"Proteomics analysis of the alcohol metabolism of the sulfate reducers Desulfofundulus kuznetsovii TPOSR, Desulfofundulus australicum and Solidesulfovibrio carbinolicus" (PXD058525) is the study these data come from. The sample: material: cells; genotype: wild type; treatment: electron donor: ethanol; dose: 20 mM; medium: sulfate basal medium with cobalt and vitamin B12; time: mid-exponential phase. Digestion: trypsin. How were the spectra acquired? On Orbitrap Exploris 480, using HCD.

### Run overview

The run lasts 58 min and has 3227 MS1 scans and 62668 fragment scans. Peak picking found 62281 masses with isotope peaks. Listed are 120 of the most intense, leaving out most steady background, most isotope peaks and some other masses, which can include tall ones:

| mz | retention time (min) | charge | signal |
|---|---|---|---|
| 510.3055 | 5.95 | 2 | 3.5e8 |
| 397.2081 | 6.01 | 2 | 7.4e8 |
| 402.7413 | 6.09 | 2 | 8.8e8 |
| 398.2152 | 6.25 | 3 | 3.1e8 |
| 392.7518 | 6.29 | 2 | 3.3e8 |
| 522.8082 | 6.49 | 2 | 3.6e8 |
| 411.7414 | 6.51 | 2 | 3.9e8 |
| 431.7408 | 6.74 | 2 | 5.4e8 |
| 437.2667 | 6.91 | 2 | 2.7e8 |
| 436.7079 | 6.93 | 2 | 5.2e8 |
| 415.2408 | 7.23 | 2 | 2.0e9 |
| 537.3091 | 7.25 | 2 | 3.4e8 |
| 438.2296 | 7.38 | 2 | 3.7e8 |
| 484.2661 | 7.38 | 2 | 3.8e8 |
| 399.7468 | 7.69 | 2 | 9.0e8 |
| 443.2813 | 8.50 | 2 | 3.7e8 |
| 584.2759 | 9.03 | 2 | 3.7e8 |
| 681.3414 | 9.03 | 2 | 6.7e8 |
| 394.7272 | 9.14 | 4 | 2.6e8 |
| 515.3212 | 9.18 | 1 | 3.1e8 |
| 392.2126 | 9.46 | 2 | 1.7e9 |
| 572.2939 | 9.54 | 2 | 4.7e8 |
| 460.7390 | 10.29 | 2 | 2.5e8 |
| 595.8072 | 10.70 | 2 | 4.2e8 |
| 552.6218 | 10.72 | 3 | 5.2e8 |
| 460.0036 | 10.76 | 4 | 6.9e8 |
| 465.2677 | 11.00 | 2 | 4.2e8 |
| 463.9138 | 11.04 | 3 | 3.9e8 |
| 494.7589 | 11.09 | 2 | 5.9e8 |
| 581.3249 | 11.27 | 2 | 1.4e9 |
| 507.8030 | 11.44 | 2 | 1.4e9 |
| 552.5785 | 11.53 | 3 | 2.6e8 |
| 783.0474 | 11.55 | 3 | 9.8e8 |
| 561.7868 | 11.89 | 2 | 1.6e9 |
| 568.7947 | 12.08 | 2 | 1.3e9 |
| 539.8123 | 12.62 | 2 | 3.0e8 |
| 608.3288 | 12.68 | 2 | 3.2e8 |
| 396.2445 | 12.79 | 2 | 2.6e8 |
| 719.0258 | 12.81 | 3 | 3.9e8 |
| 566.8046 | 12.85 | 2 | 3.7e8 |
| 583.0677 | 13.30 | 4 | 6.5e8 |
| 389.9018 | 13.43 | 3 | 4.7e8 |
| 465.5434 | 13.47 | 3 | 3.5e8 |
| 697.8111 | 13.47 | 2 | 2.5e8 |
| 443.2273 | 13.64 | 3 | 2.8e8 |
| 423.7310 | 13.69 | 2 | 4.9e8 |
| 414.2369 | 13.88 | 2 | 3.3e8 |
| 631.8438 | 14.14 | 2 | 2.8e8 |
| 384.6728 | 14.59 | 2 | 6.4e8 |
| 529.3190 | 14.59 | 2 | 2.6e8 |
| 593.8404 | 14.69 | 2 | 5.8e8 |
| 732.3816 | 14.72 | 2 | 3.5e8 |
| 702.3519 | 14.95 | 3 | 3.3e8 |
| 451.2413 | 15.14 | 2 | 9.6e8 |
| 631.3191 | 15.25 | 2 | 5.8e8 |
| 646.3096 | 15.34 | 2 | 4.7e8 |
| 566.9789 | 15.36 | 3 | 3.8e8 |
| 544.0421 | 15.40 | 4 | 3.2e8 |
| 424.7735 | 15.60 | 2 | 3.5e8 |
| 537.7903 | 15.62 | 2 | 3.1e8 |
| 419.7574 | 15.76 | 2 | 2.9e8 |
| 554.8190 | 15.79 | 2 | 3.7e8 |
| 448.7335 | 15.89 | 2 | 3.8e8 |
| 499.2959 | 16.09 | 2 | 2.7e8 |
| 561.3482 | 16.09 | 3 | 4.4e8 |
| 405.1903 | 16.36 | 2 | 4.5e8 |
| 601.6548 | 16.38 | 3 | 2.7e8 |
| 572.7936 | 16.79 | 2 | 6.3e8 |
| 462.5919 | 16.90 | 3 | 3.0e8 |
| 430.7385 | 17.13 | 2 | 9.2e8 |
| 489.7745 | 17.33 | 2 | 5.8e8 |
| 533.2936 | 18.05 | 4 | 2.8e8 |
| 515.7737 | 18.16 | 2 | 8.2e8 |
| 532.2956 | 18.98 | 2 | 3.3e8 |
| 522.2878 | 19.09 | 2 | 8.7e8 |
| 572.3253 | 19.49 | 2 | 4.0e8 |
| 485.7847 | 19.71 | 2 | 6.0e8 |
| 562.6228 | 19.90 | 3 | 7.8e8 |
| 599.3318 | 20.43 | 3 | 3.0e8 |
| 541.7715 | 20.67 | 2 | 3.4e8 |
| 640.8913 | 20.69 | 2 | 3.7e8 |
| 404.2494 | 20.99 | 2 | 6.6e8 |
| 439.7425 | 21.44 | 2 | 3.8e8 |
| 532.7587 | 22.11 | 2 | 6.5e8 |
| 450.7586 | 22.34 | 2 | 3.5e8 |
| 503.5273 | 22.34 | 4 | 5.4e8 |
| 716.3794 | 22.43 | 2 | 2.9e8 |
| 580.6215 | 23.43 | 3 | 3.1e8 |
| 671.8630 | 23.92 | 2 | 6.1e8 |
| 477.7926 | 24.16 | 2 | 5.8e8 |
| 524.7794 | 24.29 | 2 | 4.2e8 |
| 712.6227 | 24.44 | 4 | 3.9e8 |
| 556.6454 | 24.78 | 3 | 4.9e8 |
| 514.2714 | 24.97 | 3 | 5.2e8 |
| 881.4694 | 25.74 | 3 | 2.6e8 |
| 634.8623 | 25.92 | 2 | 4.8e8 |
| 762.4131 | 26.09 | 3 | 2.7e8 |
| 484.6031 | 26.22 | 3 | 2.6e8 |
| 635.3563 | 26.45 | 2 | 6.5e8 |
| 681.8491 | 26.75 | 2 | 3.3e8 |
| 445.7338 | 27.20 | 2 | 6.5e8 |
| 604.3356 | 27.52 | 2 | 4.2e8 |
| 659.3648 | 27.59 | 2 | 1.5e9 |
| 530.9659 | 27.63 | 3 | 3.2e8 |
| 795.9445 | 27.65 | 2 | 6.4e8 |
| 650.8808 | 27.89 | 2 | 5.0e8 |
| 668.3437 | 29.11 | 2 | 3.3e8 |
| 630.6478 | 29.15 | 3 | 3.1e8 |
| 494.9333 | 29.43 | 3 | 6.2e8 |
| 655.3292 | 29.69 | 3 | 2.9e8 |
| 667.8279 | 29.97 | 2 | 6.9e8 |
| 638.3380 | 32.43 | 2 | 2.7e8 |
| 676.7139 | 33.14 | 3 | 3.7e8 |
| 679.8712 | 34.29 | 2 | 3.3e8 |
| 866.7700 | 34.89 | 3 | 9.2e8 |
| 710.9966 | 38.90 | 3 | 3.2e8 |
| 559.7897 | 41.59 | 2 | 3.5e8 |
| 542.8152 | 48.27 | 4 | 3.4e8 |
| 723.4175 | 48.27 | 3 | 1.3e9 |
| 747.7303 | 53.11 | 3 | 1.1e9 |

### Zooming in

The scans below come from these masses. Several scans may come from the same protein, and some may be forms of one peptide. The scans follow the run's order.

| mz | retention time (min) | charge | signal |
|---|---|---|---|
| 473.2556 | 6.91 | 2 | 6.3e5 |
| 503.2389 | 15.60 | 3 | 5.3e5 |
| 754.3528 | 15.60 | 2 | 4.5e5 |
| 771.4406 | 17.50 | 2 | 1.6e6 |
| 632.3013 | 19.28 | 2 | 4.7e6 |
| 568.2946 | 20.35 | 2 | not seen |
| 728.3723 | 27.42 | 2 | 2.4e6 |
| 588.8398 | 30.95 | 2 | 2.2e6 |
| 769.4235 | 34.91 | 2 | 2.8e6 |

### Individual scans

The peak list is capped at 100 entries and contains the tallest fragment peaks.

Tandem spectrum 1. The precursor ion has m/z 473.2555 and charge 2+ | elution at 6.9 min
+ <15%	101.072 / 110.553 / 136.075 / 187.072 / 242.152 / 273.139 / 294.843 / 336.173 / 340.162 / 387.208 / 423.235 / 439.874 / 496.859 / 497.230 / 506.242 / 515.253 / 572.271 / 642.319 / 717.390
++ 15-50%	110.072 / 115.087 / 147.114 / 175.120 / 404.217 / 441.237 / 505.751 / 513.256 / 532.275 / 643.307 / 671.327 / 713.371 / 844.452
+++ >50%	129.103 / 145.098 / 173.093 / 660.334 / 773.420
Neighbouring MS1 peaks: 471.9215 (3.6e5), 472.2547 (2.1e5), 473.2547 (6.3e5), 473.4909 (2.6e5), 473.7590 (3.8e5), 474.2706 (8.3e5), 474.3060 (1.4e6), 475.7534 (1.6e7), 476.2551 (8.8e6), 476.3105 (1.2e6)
ID: TALQQAGEK (0.99)
Protein: Type I-C CRISPR-associated protein Cas8c/Csd1 (cas8c, A0A4P6HIV2, Solidesulfovibrio carbinolicus)
Identified fragments: 101.072: Imm-Q | 129.103: y1-H2O | 145.098: a2 | 147.114: y1 | 173.093: b2 | 187.072: int(GE) | 242.152: int(LQ) | 387.208: y7(2+) | 404.217: y4 | 515.253: y5-NH3 | 532.275: y5 | 642.319: y6-H2O | 643.307: y6-NH3 | 660.334: y6 | 773.420: y7 | 844.452: y8

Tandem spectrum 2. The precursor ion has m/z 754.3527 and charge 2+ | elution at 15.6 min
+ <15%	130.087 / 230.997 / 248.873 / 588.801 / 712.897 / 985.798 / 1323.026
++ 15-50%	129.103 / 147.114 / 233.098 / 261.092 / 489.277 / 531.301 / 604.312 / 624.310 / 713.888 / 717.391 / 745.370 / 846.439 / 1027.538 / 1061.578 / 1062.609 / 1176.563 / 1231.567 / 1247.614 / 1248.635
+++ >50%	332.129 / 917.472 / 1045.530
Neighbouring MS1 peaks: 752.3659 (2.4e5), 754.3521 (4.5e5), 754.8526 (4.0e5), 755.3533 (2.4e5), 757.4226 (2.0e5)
ID: MEAMQAELDRGEK (0.99)
Protein: Uncharacterized protein (C3Y92_04430, A0A4P6HN26, Solidesulfovibrio carbinolicus)
Identified fragments: 129.103: y1-H2O | 130.087: y1-NH3 | 147.114: y1 | 233.098: a2 | 261.092: b2 | 332.129: b3 | 489.277: y4 | 588.801: y10(2+) | 604.312: y5 | 624.310: y11(2+) | 717.391: y6 | 846.439: y7 | 917.472: y8 | 1027.538: y9-H2O | 1045.530: y9 | 1176.563: y10 | 1247.614: y11

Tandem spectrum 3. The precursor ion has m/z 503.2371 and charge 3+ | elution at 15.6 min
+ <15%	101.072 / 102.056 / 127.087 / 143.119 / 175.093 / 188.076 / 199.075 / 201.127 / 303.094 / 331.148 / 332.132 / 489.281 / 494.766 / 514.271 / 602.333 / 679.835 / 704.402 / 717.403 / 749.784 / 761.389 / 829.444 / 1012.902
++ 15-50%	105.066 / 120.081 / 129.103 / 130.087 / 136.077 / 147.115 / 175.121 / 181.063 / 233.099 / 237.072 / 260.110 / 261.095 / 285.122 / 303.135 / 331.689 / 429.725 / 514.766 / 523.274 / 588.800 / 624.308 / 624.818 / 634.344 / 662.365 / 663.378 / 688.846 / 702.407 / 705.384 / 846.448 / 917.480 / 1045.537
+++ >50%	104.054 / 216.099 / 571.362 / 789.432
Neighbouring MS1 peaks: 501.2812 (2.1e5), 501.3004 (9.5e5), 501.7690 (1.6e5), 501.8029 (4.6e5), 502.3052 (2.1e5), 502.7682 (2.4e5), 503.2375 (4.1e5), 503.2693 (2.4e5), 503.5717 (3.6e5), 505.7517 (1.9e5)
Same neutral mass as scan 2, in a different charge state and at about the same time. Recurring here: that scan's y1, y4, y6, y7, y8, y9, y10(2+) and y11(2+).
ID: MEAMQAELDRGEK (0.99)
Protein: Uncharacterized protein (C3Y92_04430, A0A4P6HN26, Solidesulfovibrio carbinolicus)
Identified fragments: 101.072: Imm-Q | 102.056: Imm-E | 104.054: Imm-M | 129.103: y1-H2O | 130.087: y1-NH3 | 147.115: y1 | 233.099: a2 | 261.095: b2 | 331.148: int(AMQ) | 332.132: b3 | 489.281: y4 | 514.271: y9-H2O(2+) | 514.766: y9-NH3(2+) | 523.274: y9(2+) | 588.800: y10(2+) | 624.308: y11(2+) | 679.835: y12-H2O(2+) | 688.846: y12(2+) | 717.403: y6 | 846.448: y7 | 917.480: y8 | 1045.537: y9

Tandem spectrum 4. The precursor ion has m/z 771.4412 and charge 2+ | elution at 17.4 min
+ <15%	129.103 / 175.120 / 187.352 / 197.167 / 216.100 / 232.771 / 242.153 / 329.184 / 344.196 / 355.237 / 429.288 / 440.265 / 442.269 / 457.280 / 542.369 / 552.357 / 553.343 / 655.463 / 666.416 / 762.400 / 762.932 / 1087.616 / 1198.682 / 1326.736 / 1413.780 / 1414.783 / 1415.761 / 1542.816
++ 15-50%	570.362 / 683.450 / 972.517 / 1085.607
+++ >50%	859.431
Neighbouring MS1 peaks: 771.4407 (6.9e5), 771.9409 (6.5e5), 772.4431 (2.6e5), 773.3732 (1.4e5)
ID: KSQLIIPATEASAGR (0.99)
Protein: Type I-C CRISPR-associated protein Cas8c/Csd1 (cas8c, A0A4P6HIV2, Solidesulfovibrio carbinolicus)
Identified fragments: 175.120: y1 | 216.100: int(SQ) | 242.153: int(QL) | 329.184: int(SQL) | 344.196: b3 | 355.237: int(QLI) | 429.288: a4 | 442.269: int(SQLI) | 457.280: b4 | 542.369: a5 | 552.357: b5-H2O | 553.343: b5-NH3 | 570.362: b5 | 666.416: b6-NH3 | 683.450: b6 | 762.932: parent-NH3(2+) | 859.431: y9 | 972.517: y10 | 1085.607: y11 | 1198.682: y12 | 1326.736: y13 | 1413.780: y14 | 1414.783: y14 13C

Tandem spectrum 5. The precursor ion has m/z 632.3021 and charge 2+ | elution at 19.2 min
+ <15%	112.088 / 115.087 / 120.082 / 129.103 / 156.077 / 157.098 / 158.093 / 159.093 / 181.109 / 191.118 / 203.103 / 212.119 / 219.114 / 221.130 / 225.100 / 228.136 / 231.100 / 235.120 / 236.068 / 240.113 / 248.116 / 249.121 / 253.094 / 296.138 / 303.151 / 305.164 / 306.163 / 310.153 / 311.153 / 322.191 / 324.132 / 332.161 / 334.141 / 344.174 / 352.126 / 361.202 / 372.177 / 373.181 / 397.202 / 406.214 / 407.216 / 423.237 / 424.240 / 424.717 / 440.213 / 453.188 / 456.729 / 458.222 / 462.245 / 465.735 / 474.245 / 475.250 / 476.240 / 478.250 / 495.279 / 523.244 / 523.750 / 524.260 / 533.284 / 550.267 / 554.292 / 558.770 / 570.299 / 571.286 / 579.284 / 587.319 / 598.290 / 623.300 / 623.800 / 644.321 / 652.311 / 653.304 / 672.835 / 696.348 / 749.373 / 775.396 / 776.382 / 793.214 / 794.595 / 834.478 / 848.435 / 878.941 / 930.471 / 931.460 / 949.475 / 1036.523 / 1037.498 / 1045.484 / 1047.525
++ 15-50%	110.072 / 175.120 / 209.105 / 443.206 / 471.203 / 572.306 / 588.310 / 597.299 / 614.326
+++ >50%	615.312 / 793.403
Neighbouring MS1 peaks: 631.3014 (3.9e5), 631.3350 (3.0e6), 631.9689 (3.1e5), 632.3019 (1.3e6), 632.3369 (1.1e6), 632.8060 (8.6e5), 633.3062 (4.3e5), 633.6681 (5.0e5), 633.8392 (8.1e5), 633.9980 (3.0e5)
ID: FADHPYATWR (0.99)
Protein: Type I-C CRISPR-associated protein Cas8c/Csd1 (cas8c, A0A4P6HIV2, Solidesulfovibrio carbinolicus)
Identified fragments: 110.072: Imm-H | 112.088: Imm-R-NH3 | 120.082: Imm-F | 158.093: y1-NH3 | 159.093: Imm-W | 175.120: y1 | 191.118: a2 | 219.114: b2 | 225.100: int(DH-CO) | 235.120: int(HP) | 253.094: int(DH) | 324.132: int(ADH) | 332.161: int(PYA) | 334.141: b3 | 344.174: y2-NH3 | 361.202: y2 | 397.202: y6(2+) | 443.206: b8-H2O(2+) | 453.188: b4-H2O | 456.729: y7-H2O(2+) | 462.245: y3 | 465.735: y7(2+) | 471.203: b4 | 523.244: y8(2+) | 523.750: y8(2+) 13C | 533.284: y4 | 558.770: y9(2+) | 623.300: parent-H2O(2+) | 623.800: parent-NH3(2+) | 696.348: y5 | 775.396: y6-H2O | 776.382: y6-NH3 | 793.403: y6 | 930.471: y7 | 1045.484: y8

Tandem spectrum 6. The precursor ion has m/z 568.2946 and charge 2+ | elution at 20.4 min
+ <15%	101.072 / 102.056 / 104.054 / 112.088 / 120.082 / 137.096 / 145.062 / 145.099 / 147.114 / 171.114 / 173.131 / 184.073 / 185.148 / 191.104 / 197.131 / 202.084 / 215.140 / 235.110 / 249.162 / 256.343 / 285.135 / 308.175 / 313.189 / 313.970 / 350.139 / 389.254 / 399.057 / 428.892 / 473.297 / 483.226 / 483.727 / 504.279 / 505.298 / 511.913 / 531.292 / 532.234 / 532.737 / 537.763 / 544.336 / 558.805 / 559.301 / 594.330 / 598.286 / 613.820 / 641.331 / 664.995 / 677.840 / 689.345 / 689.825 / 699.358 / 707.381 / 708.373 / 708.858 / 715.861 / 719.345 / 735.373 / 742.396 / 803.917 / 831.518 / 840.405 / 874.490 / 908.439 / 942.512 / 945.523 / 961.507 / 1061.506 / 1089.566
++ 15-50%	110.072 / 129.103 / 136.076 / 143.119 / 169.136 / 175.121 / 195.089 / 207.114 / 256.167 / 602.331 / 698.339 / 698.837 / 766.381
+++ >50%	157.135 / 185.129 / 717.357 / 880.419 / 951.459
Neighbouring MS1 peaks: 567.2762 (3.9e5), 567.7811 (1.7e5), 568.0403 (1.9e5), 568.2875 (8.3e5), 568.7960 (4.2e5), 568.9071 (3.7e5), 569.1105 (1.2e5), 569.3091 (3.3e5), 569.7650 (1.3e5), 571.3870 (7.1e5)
ID: ALAYDAENLR (0.99)
Protein: Uncharacterized protein (C3Y92_04430, A0A4P6HN26, Solidesulfovibrio carbinolicus)
Identified fragments: 102.056: Imm-E | 112.088: Imm-R-NH3 | 136.076: Imm-Y | 157.135: a2 | 175.121: y1 | 185.129: b2 | 207.114: int(AY-CO) | 235.110: int(AY) | 256.167: b3 | 350.139: int(AYD) | 531.292: y4 | 602.331: y5 | 717.357: y6 | 880.419: y7 | 951.459: y8
Probably mixed in: GSGAFGHFTVTHDITR (3+), giving 145.062: b2 | 202.084: b3 | 389.254: y3 | 504.279: y4 | 942.512: y8

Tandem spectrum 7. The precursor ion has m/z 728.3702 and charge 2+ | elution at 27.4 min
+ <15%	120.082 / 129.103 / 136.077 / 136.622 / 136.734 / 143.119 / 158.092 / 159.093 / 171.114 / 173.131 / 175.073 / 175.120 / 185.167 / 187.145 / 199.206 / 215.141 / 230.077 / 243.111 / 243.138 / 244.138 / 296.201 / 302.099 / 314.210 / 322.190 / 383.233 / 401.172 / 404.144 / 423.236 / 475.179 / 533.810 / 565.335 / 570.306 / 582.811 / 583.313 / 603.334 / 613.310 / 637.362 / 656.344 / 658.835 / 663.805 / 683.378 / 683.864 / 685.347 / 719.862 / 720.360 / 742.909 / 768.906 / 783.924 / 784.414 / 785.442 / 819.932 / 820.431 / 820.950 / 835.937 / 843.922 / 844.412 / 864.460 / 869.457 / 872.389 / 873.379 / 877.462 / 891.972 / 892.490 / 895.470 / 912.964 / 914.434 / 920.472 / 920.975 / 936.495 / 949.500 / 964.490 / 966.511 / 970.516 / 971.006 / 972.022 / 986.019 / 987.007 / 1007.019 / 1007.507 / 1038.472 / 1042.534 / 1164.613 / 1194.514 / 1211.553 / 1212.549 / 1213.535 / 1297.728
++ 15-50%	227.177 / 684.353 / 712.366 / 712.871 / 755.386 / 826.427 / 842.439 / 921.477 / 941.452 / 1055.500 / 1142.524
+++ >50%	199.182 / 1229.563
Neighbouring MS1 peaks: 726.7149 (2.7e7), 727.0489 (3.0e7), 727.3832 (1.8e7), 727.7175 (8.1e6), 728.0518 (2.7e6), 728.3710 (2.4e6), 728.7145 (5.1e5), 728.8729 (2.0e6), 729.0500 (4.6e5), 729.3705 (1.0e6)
ID: LISSNDAANFTFR (0.99)
Protein: Type I-C CRISPR-associated protein Cas8c/Csd1 (cas8c, A0A4P6HIV2, Solidesulfovibrio carbinolicus)
Identified fragments: 120.082: Imm-F | 158.092: y1-NH3 | 175.073: int(SS) | 175.120: y1 | 199.182: a2 | 227.177: b2 | 230.077: int(ND) | 296.201: b3-H2O | 314.210: b3 | 322.190: y2 | 383.233: b4-H2O | 404.144: int(SSND) | 423.236: y3 | 570.306: y4 | 684.353: y5 | 719.862: parent-NH3(2+) | 720.360: parent-NH3(2+) 13C | 755.386: y6 | 826.427: y7 | 941.452: y8 | 1038.472: y9-NH3 | 1055.500: y9 | 1142.524: y10 | 1211.553: y11-H2O | 1212.549: y11-NH3 | 1229.563: y11

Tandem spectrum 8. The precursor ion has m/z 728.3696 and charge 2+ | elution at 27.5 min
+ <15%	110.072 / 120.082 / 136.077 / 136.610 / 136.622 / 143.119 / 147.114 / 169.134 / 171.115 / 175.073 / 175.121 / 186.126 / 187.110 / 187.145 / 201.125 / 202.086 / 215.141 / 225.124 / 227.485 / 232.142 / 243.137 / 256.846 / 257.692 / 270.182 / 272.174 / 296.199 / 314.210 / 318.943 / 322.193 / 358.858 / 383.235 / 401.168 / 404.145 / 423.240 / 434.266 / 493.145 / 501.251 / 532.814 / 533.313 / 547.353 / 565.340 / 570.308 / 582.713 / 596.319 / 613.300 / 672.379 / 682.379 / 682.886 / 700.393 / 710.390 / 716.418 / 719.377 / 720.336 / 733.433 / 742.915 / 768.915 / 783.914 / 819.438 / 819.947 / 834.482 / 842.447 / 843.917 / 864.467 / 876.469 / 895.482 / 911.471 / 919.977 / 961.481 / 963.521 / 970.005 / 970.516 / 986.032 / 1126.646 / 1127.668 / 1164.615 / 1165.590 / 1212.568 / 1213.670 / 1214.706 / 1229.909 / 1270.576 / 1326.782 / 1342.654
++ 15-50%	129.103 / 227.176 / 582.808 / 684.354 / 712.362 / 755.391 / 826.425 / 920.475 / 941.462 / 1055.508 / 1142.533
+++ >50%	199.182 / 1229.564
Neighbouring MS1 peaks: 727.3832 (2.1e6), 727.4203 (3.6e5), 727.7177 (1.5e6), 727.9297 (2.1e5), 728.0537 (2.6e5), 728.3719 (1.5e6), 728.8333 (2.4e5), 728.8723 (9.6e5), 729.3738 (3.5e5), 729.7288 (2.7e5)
The same precursor as scan 7 and at about the same time. Shared peaks include scan 7's y4, y5, y6, y7, y8, y9, y10 and y11.
ID: LISSNDAANFTFR (0.99)
Protein: Type I-C CRISPR-associated protein Cas8c/Csd1 (cas8c, A0A4P6HIV2, Solidesulfovibrio carbinolicus)
Identified fragments: 120.082: Imm-F | 175.073: int(SS) | 175.121: y1 | 199.182: a2 | 201.125: int(IS) | 202.086: int(SN) | 227.176: b2 | 296.199: b3-H2O | 314.210: b3 | 322.193: y2 | 383.235: b4-H2O | 404.145: int(SSND) | 423.240: y3 | 570.308: y4 | 684.354: y5 | 719.377: parent-H2O(2+) | 755.391: y6 | 826.425: y7 | 941.462: y8 | 1055.508: y9 | 1142.533: y10 | 1229.564: y11 | 1342.654: y12

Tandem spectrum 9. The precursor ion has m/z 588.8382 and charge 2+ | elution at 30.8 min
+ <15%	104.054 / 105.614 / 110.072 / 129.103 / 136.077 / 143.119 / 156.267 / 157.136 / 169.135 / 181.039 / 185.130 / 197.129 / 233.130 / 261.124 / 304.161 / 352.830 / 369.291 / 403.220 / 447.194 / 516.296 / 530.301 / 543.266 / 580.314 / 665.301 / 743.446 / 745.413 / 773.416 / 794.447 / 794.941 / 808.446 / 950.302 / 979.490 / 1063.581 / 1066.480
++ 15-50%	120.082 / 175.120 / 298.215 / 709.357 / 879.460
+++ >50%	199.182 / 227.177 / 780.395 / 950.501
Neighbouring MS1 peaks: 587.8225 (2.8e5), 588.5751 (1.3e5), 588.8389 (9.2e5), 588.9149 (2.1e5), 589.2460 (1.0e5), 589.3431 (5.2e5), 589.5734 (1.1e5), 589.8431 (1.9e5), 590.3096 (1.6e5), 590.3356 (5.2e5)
ID: LLAVAEYIER (0.99)
Protein: Type I-C CRISPR-associated protein Cas8c/Csd1 (cas8c, A0A4P6HIV2, Solidesulfovibrio carbinolicus)
Identified fragments: 136.077: Imm-Y | 157.136: int(LA-CO) | 175.120: y1 | 185.130: int(LA) | 199.182: a2 | 227.177: b2 | 298.215: b3 | 304.161: y2 | 580.314: y4 | 709.357: y5 | 780.395: y6 | 879.460: y7 | 950.501: y8 | 1063.581: y9

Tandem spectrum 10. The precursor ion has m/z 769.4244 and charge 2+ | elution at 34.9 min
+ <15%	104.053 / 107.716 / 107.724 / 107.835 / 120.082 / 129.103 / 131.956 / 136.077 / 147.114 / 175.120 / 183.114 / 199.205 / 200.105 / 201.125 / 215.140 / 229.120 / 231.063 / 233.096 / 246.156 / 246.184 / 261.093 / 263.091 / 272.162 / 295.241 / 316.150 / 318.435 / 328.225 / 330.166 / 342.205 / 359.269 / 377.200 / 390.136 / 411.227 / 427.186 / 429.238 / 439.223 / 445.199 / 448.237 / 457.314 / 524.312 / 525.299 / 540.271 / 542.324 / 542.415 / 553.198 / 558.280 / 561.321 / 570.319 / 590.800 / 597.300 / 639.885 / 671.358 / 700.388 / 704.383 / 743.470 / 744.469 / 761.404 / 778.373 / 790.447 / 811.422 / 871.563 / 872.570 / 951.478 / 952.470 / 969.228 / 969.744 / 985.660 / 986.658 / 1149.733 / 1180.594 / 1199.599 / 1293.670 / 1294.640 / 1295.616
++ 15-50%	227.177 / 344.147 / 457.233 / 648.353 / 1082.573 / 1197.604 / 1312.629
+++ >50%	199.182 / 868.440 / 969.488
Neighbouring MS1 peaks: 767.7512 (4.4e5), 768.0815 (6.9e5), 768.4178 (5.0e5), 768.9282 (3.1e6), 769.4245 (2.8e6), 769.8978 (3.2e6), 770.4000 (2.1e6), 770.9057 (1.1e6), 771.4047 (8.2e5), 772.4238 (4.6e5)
ID: no reliable match

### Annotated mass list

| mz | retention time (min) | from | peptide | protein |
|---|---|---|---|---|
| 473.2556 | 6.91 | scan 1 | TALQQAGEK | cas8c |
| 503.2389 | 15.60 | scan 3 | MEAMQAELDRGEK | Uncharacterized protein (A0A4P6HN26) |
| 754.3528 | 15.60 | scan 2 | MEAMQAELDRGEK | Uncharacterized protein (A0A4P6HN26) |
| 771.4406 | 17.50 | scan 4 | KSQLIIPATEASAGR | cas8c |
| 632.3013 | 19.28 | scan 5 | FADHPYATWR | cas8c |
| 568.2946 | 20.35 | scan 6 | ALAYDAENLR | Uncharacterized protein (A0A4P6HN26) |
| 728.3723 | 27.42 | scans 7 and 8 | LISSNDAANFTFR | cas8c |
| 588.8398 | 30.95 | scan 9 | LLAVAEYIER | cas8c |
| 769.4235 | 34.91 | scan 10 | unlabelled | - |

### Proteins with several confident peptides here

- Scans 1, 4, 5, 7, 8 and 9: 5 peptides of Type I-C CRISPR-associated protein Cas8c/Csd1 (cas8c, A0A4P6HIV2, Solidesulfovibrio carbinolicus). These scans cover residues 67-81, 258-270, 553-571 and 583-592 of its 672 residues.
- Scans 2, 3 and 6: 2 peptides of Uncharacterized protein (C3Y92_04430, A0A4P6HN26, Solidesulfovibrio carbinolicus). These scans cover residues 89-101 and 118-127 of its 265 residues.